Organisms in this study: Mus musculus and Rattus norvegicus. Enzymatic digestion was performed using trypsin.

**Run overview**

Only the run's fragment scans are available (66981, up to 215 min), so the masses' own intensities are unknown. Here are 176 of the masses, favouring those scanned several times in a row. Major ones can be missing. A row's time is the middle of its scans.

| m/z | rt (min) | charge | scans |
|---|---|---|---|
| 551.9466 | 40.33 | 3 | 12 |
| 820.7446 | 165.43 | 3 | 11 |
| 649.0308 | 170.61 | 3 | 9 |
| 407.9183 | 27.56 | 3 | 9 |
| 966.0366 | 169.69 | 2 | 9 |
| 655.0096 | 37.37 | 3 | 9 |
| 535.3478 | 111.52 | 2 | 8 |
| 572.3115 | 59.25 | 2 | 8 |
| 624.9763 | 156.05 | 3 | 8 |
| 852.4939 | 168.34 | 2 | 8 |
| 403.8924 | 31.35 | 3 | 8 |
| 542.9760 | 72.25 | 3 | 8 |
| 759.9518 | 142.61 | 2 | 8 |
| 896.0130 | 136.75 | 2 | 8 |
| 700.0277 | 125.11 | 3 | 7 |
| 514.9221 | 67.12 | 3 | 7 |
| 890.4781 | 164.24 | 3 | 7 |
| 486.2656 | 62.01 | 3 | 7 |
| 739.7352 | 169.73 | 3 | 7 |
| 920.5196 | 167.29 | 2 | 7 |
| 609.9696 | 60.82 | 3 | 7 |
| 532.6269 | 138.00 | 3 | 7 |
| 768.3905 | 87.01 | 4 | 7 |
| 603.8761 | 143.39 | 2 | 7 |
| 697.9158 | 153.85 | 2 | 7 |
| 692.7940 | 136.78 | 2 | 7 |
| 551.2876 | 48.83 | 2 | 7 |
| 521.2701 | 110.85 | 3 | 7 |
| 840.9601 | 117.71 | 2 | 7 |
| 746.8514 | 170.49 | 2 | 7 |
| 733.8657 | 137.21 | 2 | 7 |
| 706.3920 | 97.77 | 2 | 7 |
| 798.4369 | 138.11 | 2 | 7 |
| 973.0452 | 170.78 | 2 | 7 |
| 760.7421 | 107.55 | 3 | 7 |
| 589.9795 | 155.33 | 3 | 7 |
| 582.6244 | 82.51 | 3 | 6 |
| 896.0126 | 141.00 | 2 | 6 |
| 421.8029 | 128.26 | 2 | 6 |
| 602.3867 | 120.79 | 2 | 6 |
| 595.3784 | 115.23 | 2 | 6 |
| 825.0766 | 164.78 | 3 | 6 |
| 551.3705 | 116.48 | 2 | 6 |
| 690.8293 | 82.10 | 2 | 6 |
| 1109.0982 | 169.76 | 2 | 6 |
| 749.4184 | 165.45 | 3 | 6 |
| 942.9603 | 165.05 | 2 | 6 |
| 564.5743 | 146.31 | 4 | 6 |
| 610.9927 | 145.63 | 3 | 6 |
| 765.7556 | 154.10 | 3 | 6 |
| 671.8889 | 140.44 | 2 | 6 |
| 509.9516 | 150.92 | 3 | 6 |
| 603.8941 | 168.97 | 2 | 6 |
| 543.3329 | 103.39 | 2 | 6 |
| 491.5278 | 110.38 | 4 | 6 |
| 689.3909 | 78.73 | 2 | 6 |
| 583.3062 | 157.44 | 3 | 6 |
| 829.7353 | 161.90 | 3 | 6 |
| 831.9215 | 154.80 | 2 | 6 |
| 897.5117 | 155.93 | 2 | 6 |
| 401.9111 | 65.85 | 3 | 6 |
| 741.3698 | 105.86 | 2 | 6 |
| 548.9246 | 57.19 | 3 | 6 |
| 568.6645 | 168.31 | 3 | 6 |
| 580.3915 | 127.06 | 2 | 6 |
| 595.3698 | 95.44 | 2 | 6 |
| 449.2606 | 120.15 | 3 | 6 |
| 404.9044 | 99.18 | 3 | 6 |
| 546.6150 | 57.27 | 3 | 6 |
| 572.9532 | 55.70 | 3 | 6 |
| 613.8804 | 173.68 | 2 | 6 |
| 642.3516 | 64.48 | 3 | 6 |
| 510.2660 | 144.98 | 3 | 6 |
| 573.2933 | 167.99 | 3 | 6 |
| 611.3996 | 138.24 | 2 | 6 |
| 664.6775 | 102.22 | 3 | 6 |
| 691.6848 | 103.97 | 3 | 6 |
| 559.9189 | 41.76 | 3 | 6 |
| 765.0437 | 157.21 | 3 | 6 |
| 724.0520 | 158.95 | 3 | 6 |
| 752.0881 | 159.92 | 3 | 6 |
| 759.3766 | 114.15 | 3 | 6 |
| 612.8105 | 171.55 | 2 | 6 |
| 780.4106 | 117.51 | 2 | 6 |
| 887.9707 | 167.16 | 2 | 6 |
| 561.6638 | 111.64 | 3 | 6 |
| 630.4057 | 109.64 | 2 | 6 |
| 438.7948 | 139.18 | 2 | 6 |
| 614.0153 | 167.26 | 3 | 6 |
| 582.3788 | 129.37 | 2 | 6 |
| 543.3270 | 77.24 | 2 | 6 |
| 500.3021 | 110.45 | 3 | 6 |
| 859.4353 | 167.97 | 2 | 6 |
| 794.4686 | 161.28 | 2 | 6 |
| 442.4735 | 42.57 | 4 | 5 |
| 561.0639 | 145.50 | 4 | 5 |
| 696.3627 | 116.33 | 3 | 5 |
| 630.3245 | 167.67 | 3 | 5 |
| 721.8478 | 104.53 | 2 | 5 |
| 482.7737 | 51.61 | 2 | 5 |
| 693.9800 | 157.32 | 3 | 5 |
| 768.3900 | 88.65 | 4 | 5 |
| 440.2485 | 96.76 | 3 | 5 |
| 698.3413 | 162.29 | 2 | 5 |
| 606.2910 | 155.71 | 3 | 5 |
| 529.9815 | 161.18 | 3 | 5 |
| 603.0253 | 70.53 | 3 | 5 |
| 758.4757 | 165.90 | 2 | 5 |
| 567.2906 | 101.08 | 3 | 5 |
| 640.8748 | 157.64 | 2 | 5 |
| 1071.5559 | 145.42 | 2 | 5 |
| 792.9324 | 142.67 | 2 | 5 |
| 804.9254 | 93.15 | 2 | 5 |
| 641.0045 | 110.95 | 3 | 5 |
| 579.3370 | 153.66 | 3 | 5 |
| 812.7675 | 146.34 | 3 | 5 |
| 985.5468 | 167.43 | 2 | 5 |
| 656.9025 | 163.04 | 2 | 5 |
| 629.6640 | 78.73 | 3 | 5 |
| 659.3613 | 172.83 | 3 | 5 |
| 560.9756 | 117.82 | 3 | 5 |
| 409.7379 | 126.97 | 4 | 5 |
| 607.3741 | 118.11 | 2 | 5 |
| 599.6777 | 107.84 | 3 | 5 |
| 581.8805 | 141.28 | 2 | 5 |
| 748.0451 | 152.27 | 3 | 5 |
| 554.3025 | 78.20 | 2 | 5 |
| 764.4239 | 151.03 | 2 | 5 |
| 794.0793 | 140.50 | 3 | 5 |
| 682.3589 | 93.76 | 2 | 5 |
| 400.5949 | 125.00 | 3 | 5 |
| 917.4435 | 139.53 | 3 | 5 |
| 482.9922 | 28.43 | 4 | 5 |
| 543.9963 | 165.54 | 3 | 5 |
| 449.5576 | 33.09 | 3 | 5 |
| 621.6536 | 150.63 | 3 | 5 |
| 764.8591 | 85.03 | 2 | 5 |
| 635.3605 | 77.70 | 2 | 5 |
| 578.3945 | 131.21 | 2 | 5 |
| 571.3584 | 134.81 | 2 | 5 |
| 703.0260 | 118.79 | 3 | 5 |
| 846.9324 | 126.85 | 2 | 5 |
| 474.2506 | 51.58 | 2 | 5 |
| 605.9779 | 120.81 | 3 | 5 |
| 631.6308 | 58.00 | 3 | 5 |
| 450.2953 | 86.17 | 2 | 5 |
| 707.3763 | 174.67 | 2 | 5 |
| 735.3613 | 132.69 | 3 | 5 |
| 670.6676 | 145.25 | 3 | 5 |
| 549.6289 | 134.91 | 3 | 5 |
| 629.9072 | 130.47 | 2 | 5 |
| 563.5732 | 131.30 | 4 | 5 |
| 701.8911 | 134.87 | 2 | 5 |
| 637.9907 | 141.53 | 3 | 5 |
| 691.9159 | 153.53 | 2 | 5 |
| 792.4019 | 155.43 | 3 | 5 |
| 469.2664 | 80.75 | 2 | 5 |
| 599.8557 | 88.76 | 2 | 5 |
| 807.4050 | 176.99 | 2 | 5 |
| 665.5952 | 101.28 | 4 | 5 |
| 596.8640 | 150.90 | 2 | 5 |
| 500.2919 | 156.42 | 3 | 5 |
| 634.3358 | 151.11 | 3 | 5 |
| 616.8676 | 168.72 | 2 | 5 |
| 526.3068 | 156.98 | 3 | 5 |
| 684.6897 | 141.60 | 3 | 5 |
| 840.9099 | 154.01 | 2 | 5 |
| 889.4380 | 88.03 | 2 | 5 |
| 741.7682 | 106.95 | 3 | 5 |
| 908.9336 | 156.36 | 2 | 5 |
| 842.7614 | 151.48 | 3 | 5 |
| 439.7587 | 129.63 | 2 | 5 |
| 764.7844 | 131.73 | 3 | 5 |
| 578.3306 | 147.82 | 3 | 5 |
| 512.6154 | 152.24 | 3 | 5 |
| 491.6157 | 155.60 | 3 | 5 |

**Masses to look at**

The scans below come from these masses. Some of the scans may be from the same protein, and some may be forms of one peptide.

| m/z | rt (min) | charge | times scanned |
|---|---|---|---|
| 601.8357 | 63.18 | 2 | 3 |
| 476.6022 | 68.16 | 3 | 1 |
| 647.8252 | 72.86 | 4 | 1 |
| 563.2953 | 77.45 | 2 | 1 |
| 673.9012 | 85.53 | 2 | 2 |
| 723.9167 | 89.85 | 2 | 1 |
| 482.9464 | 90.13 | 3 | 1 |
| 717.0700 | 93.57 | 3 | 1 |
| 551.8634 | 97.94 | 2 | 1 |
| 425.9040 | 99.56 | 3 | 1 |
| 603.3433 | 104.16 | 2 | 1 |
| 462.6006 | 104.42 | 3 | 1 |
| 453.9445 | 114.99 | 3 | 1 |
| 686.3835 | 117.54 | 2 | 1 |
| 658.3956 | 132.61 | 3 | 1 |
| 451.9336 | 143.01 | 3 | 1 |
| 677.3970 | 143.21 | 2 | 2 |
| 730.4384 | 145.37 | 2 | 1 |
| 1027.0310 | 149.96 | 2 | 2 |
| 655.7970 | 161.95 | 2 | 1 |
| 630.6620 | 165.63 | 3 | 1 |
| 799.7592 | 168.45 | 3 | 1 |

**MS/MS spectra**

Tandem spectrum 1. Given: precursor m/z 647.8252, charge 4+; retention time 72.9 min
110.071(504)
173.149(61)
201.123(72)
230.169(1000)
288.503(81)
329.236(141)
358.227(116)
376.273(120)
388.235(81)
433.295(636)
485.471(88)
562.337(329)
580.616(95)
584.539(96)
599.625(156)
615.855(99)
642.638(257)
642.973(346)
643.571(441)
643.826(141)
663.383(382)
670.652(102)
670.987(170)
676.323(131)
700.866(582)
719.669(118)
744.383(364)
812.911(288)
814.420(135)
What it could be:
1. [TMT6plex]-VGQGQDITRTDSHDGETEGK[TMT6plex]	99%
Source protein: Docking protein 1 (Dok1, Q4QQV2, Rattus norvegicus)
Assigned peaks:
m/z 230.17: intact tag
m/z 433.30: y2
m/z 700.87: b11(2+)
m/z 110.07: imm. H
m/z 643.57: prec-NH3(4+)
m/z 663.38: y4
m/z 744.38: b12(2+)
m/z 642.97: b16(3+) iso1
m/z 562.34: y3
m/z 812.91: b13(2+)
m/z 642.64: b16(3+)
m/z 599.63: b15(3+)
m/z 643.83: prec-NH3(4+) iso1
m/z 329.24: b1
m/z 814.42: b6
m/z 676.32: b17(3+)
m/z 376.27: y1
m/z 580.62: b14(3+)

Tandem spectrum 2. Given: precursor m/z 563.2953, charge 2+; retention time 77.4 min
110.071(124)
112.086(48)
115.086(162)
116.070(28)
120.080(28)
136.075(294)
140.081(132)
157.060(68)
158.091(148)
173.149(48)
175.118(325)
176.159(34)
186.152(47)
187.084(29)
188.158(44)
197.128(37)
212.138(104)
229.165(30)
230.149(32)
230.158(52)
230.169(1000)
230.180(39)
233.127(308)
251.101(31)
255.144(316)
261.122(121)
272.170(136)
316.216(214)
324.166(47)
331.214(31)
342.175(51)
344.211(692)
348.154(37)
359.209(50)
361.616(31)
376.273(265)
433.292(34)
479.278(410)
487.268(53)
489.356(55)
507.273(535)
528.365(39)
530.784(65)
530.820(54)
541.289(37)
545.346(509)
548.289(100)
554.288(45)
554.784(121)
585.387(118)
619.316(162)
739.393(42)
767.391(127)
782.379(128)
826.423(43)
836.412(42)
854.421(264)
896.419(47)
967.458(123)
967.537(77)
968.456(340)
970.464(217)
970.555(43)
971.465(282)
What it could be:
1. [TMT6plex]-NYPYSPR	99%
Source protein: BRISC and BRCA1-A complex member 2 (Babam2, Q6P7Q1, Rattus norvegicus)
Assigned peaks:
m/z 230.17: intact tag
m/z 344.21: b1
m/z 507.27: b2
m/z 479.28: a2
m/z 175.12: y1
m/z 255.14: y2-NH3
m/z 233.13: int YP-CO
m/z 136.08: imm. Y
m/z 854.42: b5
m/z 316.22: a1
m/z 619.32: y5
m/z 158.09: y1-NH3
m/z 272.17: y2
m/z 782.38: y6
m/z 767.39: b4
m/z 261.12: int YP
m/z 554.78: prec-NH3(2+)
m/z 342.18: y3-NH3
m/z 112.09: imm. R-NH3
m/z 554.29: prec-H2O(2+)
m/z 826.42: a5
m/z 739.39: a4
m/z 836.41: b5-H2O
m/z 348.15: int PYS
m/z 251.10: int YS

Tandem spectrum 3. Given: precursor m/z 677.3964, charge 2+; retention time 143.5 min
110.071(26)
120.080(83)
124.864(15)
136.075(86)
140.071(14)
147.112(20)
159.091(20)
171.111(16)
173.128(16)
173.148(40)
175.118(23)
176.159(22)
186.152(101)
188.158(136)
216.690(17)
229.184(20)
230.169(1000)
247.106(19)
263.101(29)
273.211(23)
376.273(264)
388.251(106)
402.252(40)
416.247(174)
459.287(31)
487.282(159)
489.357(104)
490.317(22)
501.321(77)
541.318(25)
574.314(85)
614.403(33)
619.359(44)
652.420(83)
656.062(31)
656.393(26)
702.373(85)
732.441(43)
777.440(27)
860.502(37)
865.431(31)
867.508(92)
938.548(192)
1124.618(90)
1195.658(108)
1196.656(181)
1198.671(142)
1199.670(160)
What it could be:
1. [TMT6plex]-WASQYLK[TMT6plex]	99%
Source protein: Endoplasmic reticulum resident protein 29 (Erp29, P52555, Rattus norvegicus)
Assigned peaks:
m/z 230.17: intact tag
m/z 376.27: y1
m/z 938.55: y6
m/z 416.25: b1
m/z 487.28: b2
m/z 388.25: a1
m/z 489.36: y2
m/z 867.51: y5
m/z 136.08: imm. Y
m/z 574.31: b3
m/z 702.37: b4
m/z 652.42: y3
m/z 865.43: b5
m/z 459.29: a2
m/z 159.09: imm. W
Likely interfering peptide: [TMT6plex]-TAVLGEGDTVQLENK[TMT6plex] (3+, m/z 678.05): b2 402.25, y2 490.32, b3 501.32, b4 614.40, y3 619.36, y4 732.44, y5 860.50

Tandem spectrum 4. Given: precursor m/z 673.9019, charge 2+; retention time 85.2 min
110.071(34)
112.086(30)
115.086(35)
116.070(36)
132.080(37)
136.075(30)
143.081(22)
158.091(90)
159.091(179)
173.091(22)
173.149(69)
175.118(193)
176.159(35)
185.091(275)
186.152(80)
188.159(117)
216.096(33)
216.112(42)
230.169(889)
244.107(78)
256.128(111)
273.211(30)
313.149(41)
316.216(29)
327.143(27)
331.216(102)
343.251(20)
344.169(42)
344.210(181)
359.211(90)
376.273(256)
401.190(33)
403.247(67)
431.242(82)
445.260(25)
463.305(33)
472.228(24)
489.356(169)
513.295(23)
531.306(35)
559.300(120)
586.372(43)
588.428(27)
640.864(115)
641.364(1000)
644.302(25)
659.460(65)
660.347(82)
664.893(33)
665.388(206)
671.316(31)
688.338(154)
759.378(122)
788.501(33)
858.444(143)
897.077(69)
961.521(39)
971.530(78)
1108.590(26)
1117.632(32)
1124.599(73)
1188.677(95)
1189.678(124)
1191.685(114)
What it could be:
1. [TMT6plex]-NSQEAVLK[TMT6plex]	99%
Source protein: Tyrosine-protein kinase Fer (Fer, P09760, Rattus norvegicus)
Assigned peaks:
m/z 230.17: intact tag
m/z 376.27: y1
m/z 665.39: prec-NH3(2+)
m/z 344.21: b1
m/z 489.36: y2
m/z 688.34: b4
m/z 858.44: b6
m/z 759.38: b5
m/z 559.30: b3
m/z 660.35: a4
m/z 431.24: b2
m/z 971.53: b7
m/z 403.25: a2
m/z 659.46: y4
m/z 531.31: a3
m/z 664.89: prec-H2O(2+)
m/z 788.50: y5
m/z 671.32: b4-NH3
m/z 316.22: a1
m/z 588.43: y3

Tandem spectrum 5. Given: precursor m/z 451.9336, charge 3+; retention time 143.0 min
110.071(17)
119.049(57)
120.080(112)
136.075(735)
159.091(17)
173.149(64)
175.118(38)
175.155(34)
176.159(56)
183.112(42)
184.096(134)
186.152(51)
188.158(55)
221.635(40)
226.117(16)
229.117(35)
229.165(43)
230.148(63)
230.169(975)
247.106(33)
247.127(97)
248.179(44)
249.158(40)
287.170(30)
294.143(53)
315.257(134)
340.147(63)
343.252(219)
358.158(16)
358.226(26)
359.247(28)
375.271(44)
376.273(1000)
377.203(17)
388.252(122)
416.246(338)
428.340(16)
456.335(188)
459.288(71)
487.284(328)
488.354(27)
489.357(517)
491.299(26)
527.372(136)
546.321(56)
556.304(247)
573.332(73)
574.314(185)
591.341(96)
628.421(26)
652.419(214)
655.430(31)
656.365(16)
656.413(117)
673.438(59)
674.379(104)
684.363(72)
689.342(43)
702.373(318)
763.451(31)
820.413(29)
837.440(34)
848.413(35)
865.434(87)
Same neutral mass as scan 3, in a different charge state and at about the same time. Shared peaks include scan 3's b1, b2, b3, b4, b5, y1, y2 and y3.
What it could be:
1. [TMT6plex]-WASQYLK[TMT6plex]	99%
Source protein: Endoplasmic reticulum resident protein 29 (Erp29, P52555, Rattus norvegicus)
Assigned peaks:
m/z 376.27: y1
m/z 230.17: intact tag
m/z 136.08: imm. Y
m/z 489.36: y2
m/z 416.25: b1
m/z 487.28: b2
m/z 702.37: b4
m/z 556.30: b3-H2O
m/z 652.42: y3
m/z 574.31: b3
m/z 388.25: a1
m/z 674.38: a4
m/z 865.43: b5
m/z 684.36: b4-H2O
m/z 459.29: a2
m/z 546.32: a3
m/z 848.41: b5-NH3
m/z 837.44: a5
m/z 763.45: y4-NH3
m/z 359.25: y1-NH3
m/z 159.09: imm. W

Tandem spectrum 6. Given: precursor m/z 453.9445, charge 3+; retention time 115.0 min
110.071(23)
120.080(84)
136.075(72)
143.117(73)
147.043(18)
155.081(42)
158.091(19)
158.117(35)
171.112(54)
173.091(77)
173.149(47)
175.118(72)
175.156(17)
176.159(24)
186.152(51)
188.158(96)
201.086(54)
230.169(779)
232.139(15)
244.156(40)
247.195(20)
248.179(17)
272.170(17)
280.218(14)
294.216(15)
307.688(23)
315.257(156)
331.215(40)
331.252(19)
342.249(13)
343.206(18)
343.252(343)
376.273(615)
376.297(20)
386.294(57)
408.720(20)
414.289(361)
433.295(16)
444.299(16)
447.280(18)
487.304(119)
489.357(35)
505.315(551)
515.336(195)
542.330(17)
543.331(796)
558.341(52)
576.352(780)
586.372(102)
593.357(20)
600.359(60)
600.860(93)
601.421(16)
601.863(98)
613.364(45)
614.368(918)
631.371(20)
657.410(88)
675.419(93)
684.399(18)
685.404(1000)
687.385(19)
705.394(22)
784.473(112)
What it could be:
1. [TMT6plex]-LAEAAVAEK[TMT6plex]	99%
Source protein: Integrator complex subunit 1 (Ints1, Q6P4S8, Mus musculus)
Assigned peaks:
m/z 685.40: b5
m/z 614.37: b4
m/z 543.33: b3
m/z 576.35: y3
m/z 230.17: intact tag
m/z 376.27: y1
m/z 505.32: y2
m/z 414.29: b2
m/z 343.25: b1
m/z 515.34: a3
m/z 315.26: a1
m/z 487.30: y2-H2O
m/z 784.47: b6
m/z 586.37: a4
m/z 675.42: y4
m/z 657.41: y4-H2O
m/z 173.09: int AE-CO
m/z 143.12: int AV-CO
m/z 386.29: a2
m/z 171.11: int AV
m/z 201.09: int AE
m/z 558.34: y3-H2O
m/z 244.16: y2-H2O(2+)

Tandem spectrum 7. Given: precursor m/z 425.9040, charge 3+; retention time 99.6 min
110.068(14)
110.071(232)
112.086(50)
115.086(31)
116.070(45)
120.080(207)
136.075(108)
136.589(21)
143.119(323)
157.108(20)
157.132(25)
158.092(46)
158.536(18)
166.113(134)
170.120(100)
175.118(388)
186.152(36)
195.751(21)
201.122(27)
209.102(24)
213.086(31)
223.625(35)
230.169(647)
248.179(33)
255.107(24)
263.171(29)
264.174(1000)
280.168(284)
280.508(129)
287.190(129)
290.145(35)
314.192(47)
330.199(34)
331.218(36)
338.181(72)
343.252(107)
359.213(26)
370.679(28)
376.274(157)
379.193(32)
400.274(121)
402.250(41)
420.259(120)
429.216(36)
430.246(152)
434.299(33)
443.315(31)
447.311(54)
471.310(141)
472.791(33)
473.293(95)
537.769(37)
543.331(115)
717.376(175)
What it could be:
1. [TMT6plex]-LGAMDLDRR	95%
Source protein: WD repeat-containing protein 43 (Wdr43, G3V920, Rattus norvegicus)
Assigned peaks:
m/z 230.17: intact tag
m/z 175.12: y1
m/z 280.17: y4(2+)
m/z 717.38: b5
m/z 471.31: b3
m/z 166.11: y2(2+)
m/z 400.27: b2
m/z 343.25: b1
m/z 112.09: imm. R-NH3
m/z 314.19: y2-NH3
m/z 158.09: y1-NH3
m/z 429.22: y3-NH3
m/z 331.22: y2
m/z 223.63: y3(2+)
m/z 443.32: a3
m/z 157.11: y1-H2O

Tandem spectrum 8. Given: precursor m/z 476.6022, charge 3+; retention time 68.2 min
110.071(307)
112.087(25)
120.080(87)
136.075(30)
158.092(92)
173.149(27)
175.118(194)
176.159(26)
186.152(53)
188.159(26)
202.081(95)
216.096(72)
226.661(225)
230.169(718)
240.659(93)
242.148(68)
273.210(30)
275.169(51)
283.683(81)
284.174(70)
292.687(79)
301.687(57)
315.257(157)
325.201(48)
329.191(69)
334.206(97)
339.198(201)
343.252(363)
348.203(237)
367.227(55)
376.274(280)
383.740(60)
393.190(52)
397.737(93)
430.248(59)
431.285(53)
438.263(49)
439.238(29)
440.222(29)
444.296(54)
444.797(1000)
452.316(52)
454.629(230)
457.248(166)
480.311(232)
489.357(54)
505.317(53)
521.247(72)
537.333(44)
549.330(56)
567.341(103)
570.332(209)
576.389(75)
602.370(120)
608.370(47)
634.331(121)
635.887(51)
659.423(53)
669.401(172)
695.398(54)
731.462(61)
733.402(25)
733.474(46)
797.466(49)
What it could be:
1. [TMT6plex]-LHSQVLQAM[Oxidation]R	99%
Source protein: NADH dehydrogenase [ubiquinone] 1 alpha subcomplex assembly factor 3 (Ndufaf3, O08776, Rattus norvegicus)
Assigned peaks:
m/z 230.17: intact tag
m/z 343.25: b1
m/z 110.07: imm. H
m/z 348.20: b4(2+)
m/z 480.31: b2
m/z 570.33: y5-CH4SO
m/z 339.20: b4-H2O(2+)
m/z 175.12: y1
m/z 669.40: y6-CH4SO
m/z 457.25: y4-CH4SO
m/z 315.26: a1
m/z 634.33: y5
m/z 567.34: b3
m/z 240.66: b2(2+)
m/z 397.74: b5(2+)
m/z 158.09: y1-NH3
m/z 521.25: y4
m/z 284.17: b3(2+)
m/z 329.19: y3-CH4SO
m/z 549.33: b3-H2O
m/z 695.40: b4
m/z 452.32: a2
m/z 393.19: y3
m/z 275.17: b3-H2O(2+)
m/z 733.40: y6
m/z 112.09: imm. R-NH3

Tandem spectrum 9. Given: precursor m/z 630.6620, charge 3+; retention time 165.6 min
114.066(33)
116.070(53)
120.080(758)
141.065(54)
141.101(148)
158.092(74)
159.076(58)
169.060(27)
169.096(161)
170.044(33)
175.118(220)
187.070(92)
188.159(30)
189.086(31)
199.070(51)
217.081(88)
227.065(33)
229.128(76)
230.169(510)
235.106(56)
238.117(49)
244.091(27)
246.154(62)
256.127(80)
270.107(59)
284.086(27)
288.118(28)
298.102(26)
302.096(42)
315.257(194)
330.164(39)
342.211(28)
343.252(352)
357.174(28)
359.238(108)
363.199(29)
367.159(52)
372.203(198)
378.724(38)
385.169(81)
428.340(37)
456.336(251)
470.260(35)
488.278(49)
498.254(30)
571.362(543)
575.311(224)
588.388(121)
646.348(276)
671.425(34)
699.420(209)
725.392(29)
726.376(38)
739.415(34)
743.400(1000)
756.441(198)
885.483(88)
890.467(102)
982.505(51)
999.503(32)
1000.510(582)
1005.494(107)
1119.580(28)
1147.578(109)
What it could be:
1. [TMT6plex]-ILDQGEDFPASELAR	99%
Source protein: Endoplasmic reticulum resident protein 29 (Erp29, P52555, Rattus norvegicus)
Assigned peaks:
m/z 743.40: y7
m/z 120.08: imm. F
m/z 1000.51: b7
m/z 571.36: b3
m/z 230.17: intact tag
m/z 343.25: b1
m/z 646.35: y6
m/z 456.34: b2
m/z 575.31: y5
m/z 175.12: y1
m/z 699.42: b4
m/z 372.20: y7(2+)
m/z 756.44: b5
m/z 315.26: a1
m/z 169.10: int PA
m/z 141.10: int PA-CO
m/z 1147.58: b8
m/z 359.24: y3
m/z 1005.49: y9
m/z 890.47: y8
m/z 187.07: int GE
m/z 885.48: b6
m/z 217.08: int SE
m/z 385.17: int PASE
m/z 256.13: int PAS
m/z 229.13: y2-NH3
m/z 158.09: y1-NH3
m/z 246.15: y2
m/z 270.11: int ASE-H2O
m/z 159.08: int AS
m/z 141.07: int AS-H2O
m/z 982.51: b7-H2O
m/z 199.07: int SE-H2O
m/z 488.28: y4
m/z 238.12: int PAS-H2O
m/z 302.10: int GED
m/z 330.16: int SEL
m/z 726.38: y7-NH3
m/z 428.34: a2
m/z 671.43: a4
m/z 739.42: b5-NH3
m/z 189.09: int SE-CO
m/z 498.25: int PASEL
m/z 363.20: y7-H2O(2+)
m/z 725.39: y7-H2O
m/z 1119.58: a8
m/z 357.17: int LDQ
m/z 288.12: int ASE
m/z 342.21: y3-NH3
m/z 244.09: int DQ
m/z 284.09: int GED-H2O
m/z 169.06: int GE-H2O

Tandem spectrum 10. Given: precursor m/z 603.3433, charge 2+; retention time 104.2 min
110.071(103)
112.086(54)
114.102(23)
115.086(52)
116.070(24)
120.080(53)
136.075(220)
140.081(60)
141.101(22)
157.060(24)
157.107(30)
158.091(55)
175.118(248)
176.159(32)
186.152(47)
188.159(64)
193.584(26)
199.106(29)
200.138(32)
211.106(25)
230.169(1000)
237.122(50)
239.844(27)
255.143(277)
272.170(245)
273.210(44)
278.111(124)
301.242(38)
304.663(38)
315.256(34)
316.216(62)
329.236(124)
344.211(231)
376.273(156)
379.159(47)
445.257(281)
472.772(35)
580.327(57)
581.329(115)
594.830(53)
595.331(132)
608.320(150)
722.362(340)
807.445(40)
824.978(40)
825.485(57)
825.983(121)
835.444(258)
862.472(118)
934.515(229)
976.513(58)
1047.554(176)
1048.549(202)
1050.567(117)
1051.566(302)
What it could be:
1. [TMT6plex]-NTYNLVPR	99%
Source protein: Dihydroxyacetone phosphate acyltransferase (Gnpat, Q9ES71, Rattus norvegicus)
Assigned peaks:
m/z 230.17: intact tag
m/z 722.36: b4
m/z 445.26: b2
m/z 255.14: y2-NH3
m/z 835.44: b5
m/z 175.12: y1
m/z 272.17: y2
m/z 344.21: b1
m/z 934.52: b6
m/z 136.08: imm. Y
m/z 608.32: b3
m/z 278.11: int YN
m/z 862.47: y7
m/z 316.22: a1
m/z 580.33: a3
m/z 158.09: y1-NH3
m/z 112.09: imm. R-NH3
m/z 594.83: prec-NH3(2+)
m/z 379.16: int TYN
m/z 807.45: a5
m/z 157.11: y1-H2O

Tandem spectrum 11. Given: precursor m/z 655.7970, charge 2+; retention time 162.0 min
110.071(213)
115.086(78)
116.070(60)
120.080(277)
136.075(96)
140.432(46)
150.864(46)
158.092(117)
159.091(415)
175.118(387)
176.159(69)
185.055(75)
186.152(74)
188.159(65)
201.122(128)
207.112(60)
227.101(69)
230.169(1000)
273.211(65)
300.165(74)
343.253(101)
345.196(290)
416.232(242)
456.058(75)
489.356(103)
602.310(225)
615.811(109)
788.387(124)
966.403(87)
What it could be:
1. [TMT6plex]-DAWWC[Methylthio]QAR	98%
Source protein: Docking protein 1 (Dok1, Q4QQV2, Rattus norvegicus)
Assigned peaks:
m/z 230.17: intact tag
m/z 159.09: imm. W
m/z 175.12: y1
m/z 345.20: b1
m/z 416.23: b2
m/z 602.31: b3
m/z 788.39: b4
m/z 158.09: y1-NH3
m/z 966.40: y7

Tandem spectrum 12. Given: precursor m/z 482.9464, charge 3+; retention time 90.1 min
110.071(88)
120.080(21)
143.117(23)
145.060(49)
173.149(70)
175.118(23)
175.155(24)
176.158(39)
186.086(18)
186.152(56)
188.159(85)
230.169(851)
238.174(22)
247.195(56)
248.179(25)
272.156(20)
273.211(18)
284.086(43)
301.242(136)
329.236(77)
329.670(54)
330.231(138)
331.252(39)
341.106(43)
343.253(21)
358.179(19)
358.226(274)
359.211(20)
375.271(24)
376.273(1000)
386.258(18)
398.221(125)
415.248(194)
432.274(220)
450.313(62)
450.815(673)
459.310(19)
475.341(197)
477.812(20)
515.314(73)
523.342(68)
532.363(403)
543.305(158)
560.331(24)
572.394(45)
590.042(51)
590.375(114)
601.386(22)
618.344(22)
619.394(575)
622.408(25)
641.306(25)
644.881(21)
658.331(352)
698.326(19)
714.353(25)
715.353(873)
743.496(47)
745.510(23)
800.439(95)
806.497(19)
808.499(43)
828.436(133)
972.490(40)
What it could be:
1. [TMT6plex]-QGQDGLSGVK[TMT6plex]	99%
Source protein: Endoplasmic reticulum resident protein 29 (Erp29, P52555, Rattus norvegicus)
Assigned peaks:
m/z 376.27: y1
m/z 715.35: b5
m/z 230.17: intact tag
m/z 619.39: y4
m/z 532.36: y3
m/z 658.33: b4
m/z 358.23: b1
m/z 475.34: y2
m/z 415.25: b2
m/z 543.31: b3
m/z 330.23: a1
m/z 828.44: b6
m/z 398.22: b2-NH3
m/z 800.44: a6
m/z 515.31: a3
m/z 145.06: int SG
m/z 972.49: b8
m/z 641.31: b4-NH3
m/z 238.17: y2(2+)
m/z 601.39: y4-H2O
m/z 698.33: b5-NH3
m/z 186.09: int GQ

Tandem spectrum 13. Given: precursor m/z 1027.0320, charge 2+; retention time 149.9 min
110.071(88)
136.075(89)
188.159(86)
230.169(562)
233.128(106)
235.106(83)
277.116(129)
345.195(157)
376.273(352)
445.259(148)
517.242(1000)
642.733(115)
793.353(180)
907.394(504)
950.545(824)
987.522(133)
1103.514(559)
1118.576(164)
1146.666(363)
What it could be:
1. [TMT6plex]-DGDFENPVPYSGAVK[TMT6plex]	90%
Source protein: Endoplasmic reticulum resident protein 29 (Erp29, P52555, Rattus norvegicus)
Assigned peaks:
m/z 517.24: b3
m/z 950.55: y7
m/z 230.17: intact tag
m/z 1103.51: b8
m/z 907.39: b6
m/z 1146.67: y9
m/z 376.27: y1
m/z 793.35: b5
m/z 345.20: b1
m/z 277.12: int FE
m/z 136.08: imm. Y

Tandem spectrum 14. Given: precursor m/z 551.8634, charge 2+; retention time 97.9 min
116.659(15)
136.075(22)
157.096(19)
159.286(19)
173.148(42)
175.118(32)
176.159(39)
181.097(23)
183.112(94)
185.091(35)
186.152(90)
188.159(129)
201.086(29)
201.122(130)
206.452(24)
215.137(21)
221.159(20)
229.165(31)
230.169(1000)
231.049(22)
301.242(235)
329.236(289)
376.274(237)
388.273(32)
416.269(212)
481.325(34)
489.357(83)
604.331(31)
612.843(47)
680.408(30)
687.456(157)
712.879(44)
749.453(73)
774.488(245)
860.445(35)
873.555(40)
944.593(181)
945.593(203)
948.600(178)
What it could be: unassigned

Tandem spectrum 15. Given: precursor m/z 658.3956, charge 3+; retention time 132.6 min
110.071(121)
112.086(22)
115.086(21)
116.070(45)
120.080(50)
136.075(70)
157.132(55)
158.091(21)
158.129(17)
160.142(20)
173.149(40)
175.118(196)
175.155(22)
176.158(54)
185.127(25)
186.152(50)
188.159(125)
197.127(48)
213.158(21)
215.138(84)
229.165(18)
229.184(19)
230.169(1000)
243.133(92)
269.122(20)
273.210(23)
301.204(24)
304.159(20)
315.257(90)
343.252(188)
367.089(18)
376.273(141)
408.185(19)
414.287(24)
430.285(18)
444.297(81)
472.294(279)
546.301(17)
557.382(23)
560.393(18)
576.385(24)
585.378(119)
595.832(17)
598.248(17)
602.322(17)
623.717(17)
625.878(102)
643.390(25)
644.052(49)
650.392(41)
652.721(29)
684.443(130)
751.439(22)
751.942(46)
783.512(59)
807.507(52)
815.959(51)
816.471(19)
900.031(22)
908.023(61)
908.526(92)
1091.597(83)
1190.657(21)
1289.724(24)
What it could be:
1. [TMT6plex]-IEIVVVGTGNK[TMT6plex]TER	99%
Source protein: NADH dehydrogenase [ubiquinone] 1 alpha subcomplex assembly factor 3 (Ndufaf3, O08776, Rattus norvegicus)
Assigned peaks:
m/z 230.17: intact tag
m/z 472.29: b2
m/z 175.12: y1
m/z 343.25: b1
m/z 684.44: b4
m/z 585.38: b3
m/z 315.26: a1
m/z 1091.60: y8
m/z 444.30: a2
m/z 783.51: b5
m/z 815.96: y13(2+)
m/z 652.72: prec-NH3(3+)
m/z 1289.72: y10
m/z 557.38: a3
m/z 900.03: b13(2+)
m/z 112.09: imm. R-NH3
m/z 751.44: y12(2+)
m/z 158.09: y1-NH3
m/z 1190.66: y9
m/z 304.16: y2
m/z 595.83: y9(2+)
m/z 546.30: y8(2+)

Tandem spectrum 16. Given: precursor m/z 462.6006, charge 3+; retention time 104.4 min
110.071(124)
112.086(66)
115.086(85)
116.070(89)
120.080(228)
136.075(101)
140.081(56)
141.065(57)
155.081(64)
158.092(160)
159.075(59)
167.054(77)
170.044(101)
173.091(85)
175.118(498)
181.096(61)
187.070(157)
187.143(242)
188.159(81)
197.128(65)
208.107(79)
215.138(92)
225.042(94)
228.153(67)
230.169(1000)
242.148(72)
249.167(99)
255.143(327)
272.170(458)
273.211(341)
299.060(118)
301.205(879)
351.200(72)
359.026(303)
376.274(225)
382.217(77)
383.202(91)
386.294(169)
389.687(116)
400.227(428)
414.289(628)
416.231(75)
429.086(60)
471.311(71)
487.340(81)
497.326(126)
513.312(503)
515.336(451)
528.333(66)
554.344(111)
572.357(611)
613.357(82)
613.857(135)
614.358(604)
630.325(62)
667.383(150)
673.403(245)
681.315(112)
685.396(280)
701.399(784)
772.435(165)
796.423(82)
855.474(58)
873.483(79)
What it could be:
1. [TMT6plex]-ALTGEATLQPR	99%
Source protein: Putative GTP-binding protein 6 (Gtpbp6, A0A8I5ZU18, Rattus norvegicus)
Assigned peaks:
m/z 230.17: intact tag
m/z 301.21: b1
m/z 701.40: b5
m/z 414.29: b2
m/z 572.36: b4
m/z 614.36: y5
m/z 513.31: y4
m/z 175.12: y1
m/z 272.17: y2
m/z 515.34: b3
m/z 400.23: y3
m/z 273.21: a1
m/z 255.14: y2-NH3
m/z 685.40: y6
m/z 673.40: a5
m/z 187.14: int LT-CO
m/z 386.29: a2
m/z 772.44: b6
m/z 158.09: y1-NH3
m/z 187.07: int GE
m/z 667.38: y6-H2O
m/z 497.33: b3-H2O
m/z 554.34: b4-H2O
m/z 215.14: int LT
m/z 383.20: y3-NH3
m/z 173.09: int AT
m/z 796.42: y7-H2O
m/z 487.34: a3
m/z 873.48: b7
m/z 382.22: y3-H2O
m/z 242.15: int LQ
m/z 112.09: imm. R-NH3
m/z 197.13: int LT-H2O
m/z 155.08: int AT-H2O
m/z 159.08: int TG
m/z 855.47: b7-H2O
m/z 141.07: int TG-H2O

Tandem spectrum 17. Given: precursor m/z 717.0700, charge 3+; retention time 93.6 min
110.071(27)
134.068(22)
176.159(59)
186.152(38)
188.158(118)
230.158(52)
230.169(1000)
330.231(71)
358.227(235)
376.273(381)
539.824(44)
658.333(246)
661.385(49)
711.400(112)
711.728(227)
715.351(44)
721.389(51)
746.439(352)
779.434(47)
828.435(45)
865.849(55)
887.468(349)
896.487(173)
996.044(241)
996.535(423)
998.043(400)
Against scan 12, this peptide measures about 702.37 Da heavier. The peaks in common include that scan's b1, b4, b5, b6 and y1.
What it could be:
1. [TMT6plex]-QGQDGLSGVK[TMT6plex]ETDK[TMT6plex]	99%
Source protein: Endoplasmic reticulum resident protein 29 (Erp29, P52555, Rattus norvegicus)
Assigned peaks:
m/z 230.17: intact tag
m/z 376.27: y1
m/z 746.44: y10(2+)
m/z 887.47: b13(2+)
m/z 658.33: b4
m/z 358.23: b1
m/z 896.49: y13(2+)
m/z 711.40: prec-NH3(3+)
m/z 330.23: a1
m/z 721.39: y4
m/z 661.39: y8(2+)
m/z 779.43: b11(2+)
m/z 828.44: b6
m/z 539.82: y5(2+)
m/z 715.35: b5

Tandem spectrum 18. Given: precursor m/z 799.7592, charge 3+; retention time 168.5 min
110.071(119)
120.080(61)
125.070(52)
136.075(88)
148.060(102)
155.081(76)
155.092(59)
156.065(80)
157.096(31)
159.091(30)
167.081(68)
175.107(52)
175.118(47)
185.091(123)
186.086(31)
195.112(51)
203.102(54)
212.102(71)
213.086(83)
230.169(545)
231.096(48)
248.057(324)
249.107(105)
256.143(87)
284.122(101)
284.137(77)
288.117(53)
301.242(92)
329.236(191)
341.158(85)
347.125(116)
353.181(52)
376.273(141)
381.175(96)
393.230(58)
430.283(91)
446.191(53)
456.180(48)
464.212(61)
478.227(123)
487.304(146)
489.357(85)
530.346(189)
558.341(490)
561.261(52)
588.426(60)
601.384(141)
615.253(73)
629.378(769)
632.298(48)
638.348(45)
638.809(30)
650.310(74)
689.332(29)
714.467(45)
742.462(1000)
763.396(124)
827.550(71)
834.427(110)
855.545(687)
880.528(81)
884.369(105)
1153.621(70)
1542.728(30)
What it could be:
1. [TMT6plex]-VTGAALIPPPGETALASSGQTTE	90%
Source protein: NADH dehydrogenase [ubiquinone] 1 alpha subcomplex assembly factor 3 (Ndufaf3, O08776, Rattus norvegicus)
Assigned peaks:
m/z 742.46: b6
m/z 629.38: b5
m/z 855.55: b7
m/z 230.17: intact tag
m/z 558.34: b4
m/z 329.24: b1
m/z 530.35: a4
m/z 487.30: b3
m/z 601.38: a5
m/z 185.09: int TT-H2O
m/z 478.23: int PPPGE
m/z 249.11: y2
m/z 148.06: y1
m/z 284.12: int PGE
m/z 381.18: int PPGE
m/z 301.24: a1
m/z 430.28: b2
m/z 155.08: int PG
m/z 827.55: a7
m/z 203.10: int TT
m/z 288.12: int GET
m/z 175.11: int TT-CO
m/z 195.11: int PP
m/z 231.10: y2-H2O
m/z 714.47: a6
m/z 186.09: int GQ
m/z 1542.73: y16

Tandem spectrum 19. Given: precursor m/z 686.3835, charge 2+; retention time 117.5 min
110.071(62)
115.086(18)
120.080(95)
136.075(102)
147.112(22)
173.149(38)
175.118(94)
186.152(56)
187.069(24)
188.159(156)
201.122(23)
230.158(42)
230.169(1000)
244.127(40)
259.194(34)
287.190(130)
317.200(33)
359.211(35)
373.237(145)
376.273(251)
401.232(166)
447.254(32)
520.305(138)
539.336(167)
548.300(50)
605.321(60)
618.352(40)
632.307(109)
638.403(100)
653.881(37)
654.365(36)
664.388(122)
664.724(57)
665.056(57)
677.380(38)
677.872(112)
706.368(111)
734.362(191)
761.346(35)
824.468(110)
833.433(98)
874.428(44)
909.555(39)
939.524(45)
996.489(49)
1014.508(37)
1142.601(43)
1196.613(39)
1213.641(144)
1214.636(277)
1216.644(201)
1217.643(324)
What it could be:
1. [TMT6plex]-GNFGEVYK[TMT6plex]	99%
Source protein: Tyrosine-protein kinase Fer (Fer, P09760, Rattus norvegicus)
Assigned peaks:
m/z 230.17: intact tag
m/z 376.27: y1
m/z 734.36: b5
m/z 539.34: y2
m/z 401.23: b2
m/z 373.24: a2
m/z 520.31: a3
m/z 287.19: b1
m/z 677.87: prec-NH3(2+)
m/z 706.37: a5
m/z 824.47: y5
m/z 136.08: imm. Y
m/z 638.40: y3
m/z 833.43: b6
m/z 120.08: imm. F
m/z 605.32: b4
m/z 548.30: b3
m/z 996.49: b7
m/z 677.38: prec-H2O(2+)
m/z 259.19: a1

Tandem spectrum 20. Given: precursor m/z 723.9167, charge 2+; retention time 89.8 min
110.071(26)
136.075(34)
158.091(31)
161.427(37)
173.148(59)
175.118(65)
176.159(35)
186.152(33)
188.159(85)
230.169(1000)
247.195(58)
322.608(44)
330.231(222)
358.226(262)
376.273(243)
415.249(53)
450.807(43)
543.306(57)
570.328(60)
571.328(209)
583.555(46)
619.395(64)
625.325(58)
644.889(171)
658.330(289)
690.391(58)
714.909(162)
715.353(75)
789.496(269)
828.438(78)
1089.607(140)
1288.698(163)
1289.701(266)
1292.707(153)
The same neutral mass as scan 12, at another charge and at about the same time. Shared peaks include that scan's b1, b2, b3, b4, b5, b6, y1 and y4.
What it could be:
1. [TMT6plex]-QGQDGLSGVK[TMT6plex]	99%
Source protein: Endoplasmic reticulum resident protein 29 (Erp29, P52555, Rattus norvegicus)
Assigned peaks:
m/z 230.17: intact tag
m/z 658.33: b4
m/z 789.50: y6
m/z 358.23: b1
m/z 376.27: y1
m/z 330.23: a1
m/z 714.91: prec-H2O(2+)
m/z 1089.61: y9
m/z 828.44: b6
m/z 715.35: b5
m/z 619.40: y4
m/z 543.31: b3
m/z 415.25: b2

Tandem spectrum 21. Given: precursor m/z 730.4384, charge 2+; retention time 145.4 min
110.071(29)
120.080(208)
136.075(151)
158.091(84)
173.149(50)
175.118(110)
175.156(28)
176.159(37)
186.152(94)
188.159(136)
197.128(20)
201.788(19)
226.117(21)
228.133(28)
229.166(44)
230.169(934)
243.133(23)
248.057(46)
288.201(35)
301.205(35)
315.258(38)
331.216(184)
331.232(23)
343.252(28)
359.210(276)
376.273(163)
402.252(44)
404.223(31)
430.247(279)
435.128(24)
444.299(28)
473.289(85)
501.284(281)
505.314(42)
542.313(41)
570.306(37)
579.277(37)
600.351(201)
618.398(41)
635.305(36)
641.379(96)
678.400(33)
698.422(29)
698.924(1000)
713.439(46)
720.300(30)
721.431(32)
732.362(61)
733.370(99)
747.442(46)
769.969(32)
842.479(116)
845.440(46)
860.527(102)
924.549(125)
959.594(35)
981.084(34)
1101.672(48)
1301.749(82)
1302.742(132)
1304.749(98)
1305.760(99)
What it could be:
1. [TMT6plex]-EAAVLELEK[TMT6plex]	99%
Source protein: Tyrosine-protein kinase Fer (Fer, P09760, Rattus norvegicus)
Assigned peaks:
m/z 230.17: intact tag
m/z 501.28: b3
m/z 430.25: b2
m/z 359.21: b1
m/z 600.35: b4
m/z 331.22: a1
m/z 376.27: y1
m/z 842.48: b6
m/z 860.53: y5
m/z 473.29: a3
m/z 1101.67: y8
m/z 713.44: b5
m/z 747.44: y4
m/z 402.25: a2
m/z 505.31: y2
m/z 618.40: y3
m/z 959.59: y6
m/z 721.43: prec-H2O(2+)

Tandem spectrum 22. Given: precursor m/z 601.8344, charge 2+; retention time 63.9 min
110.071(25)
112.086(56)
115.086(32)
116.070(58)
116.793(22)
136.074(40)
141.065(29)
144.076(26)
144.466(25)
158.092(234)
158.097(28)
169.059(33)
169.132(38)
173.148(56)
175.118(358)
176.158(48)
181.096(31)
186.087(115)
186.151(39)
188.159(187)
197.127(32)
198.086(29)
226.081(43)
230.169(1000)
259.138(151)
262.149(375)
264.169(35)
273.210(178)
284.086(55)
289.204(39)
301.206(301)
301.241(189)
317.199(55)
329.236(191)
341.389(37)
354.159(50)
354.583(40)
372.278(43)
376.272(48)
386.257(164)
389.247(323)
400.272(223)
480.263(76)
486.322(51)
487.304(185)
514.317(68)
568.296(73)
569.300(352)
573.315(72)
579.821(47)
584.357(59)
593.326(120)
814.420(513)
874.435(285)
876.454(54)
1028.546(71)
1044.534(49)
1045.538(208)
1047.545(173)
What it could be:
1. [TMT6plex]-VGQGQDITR	50%
2. anything else	50%
Source protein: Docking protein 1 (Dok1, Q4QQV2, Rattus norvegicus), if the peptide is right
Assigned peaks:
m/z 230.17: intact tag
m/z 814.42: b6
m/z 175.12: y1
m/z 389.25: y3
m/z 874.44: y8
m/z 158.09: y1-NH3
m/z 329.24: b1
m/z 301.24: a1
m/z 386.26: b2
m/z 259.14: y2-NH3
m/z 593.33: prec-NH3(2+)
m/z 1028.55: b8
m/z 514.32: b3
m/z 112.09: imm. R-NH3
m/z 486.32: a3

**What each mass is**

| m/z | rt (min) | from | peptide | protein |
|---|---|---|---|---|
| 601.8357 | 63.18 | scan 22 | [TMT6plex]-VGQGQDITR (only a guess) | Dok1, if the peptide is right |
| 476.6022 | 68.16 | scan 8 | [TMT6plex]-LHSQVLQAM[Oxidation]R | Ndufaf3 |
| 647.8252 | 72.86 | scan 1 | [TMT6plex]-VGQGQDITRTDSHDGETEGK[TMT6plex] | Dok1 |
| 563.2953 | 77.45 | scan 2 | [TMT6plex]-NYPYSPR | Babam2 |
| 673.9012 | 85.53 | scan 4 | [TMT6plex]-NSQEAVLK[TMT6plex] | Fer |
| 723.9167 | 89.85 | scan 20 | [TMT6plex]-QGQDGLSGVK[TMT6plex] | Erp29 |
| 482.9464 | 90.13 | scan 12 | [TMT6plex]-QGQDGLSGVK[TMT6plex] | Erp29 |
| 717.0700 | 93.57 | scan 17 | [TMT6plex]-QGQDGLSGVK[TMT6plex]ETDK[TMT6plex] | Erp29 |
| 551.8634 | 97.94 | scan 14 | not assigned | - |
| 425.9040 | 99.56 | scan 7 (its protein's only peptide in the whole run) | [TMT6plex]-LGAMDLDRR | Wdr43 (rests on one peptide) |
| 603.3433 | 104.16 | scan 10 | [TMT6plex]-NTYNLVPR | Gnpat |
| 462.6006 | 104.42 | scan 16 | [TMT6plex]-ALTGEATLQPR | Gtpbp6 |
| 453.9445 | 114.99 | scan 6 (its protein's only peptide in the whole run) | [TMT6plex]-LAEAAVAEK[TMT6plex] | Ints1 (rests on one peptide) |
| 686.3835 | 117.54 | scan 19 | [TMT6plex]-GNFGEVYK[TMT6plex] | Fer |
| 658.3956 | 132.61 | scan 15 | [TMT6plex]-IEIVVVGTGNK[TMT6plex]TER | Ndufaf3 |
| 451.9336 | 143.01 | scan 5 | [TMT6plex]-WASQYLK[TMT6plex] | Erp29 |
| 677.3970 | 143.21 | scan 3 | [TMT6plex]-WASQYLK[TMT6plex] | Erp29 |
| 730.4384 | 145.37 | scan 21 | [TMT6plex]-EAAVLELEK[TMT6plex] | Fer |
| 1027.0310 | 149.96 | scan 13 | [TMT6plex]-DGDFENPVPYSGAVK[TMT6plex] | Erp29 |
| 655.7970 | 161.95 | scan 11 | [TMT6plex]-DAWWC[Methylthio]QAR | Dok1 |
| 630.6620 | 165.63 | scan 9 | [TMT6plex]-ILDQGEDFPASELAR | Erp29 |
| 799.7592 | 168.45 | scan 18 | [TMT6plex]-VTGAALIPPPGETALASSGQTTE | Ndufaf3 |

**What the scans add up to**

- Scans 1 and 11: 2 peptides of Docking protein 1 (Dok1, Q4QQV2, Rattus norvegicus). These scans cover residues 258-277 and 384-391 of its 480 residues. Scan 22 may belong here too.
- Scans 3, 5, 9, 12, 13, 17 and 20: 5 peptides of Endoplasmic reticulum resident protein 29 (Erp29, P52555, Rattus norvegicus). These scans cover residues 123-137, 183-196, 198-204 and 209-223 of its 260 residues.
- Scans 4, 19 and 21: 3 peptides of Tyrosine-protein kinase Fer (Fer, P09760, Rattus norvegicus). These scans cover residues 9-16, 327-335 and 573-580 of its 823 residues.
- Scans 8, 15 and 18: 3 peptides of NADH dehydrogenase [ubiquinone] 1 alpha subcomplex assembly factor 3 (Ndufaf3, O08776, Rattus norvegicus). These scans cover residues 113-136 and 163-185 of its 185 residues.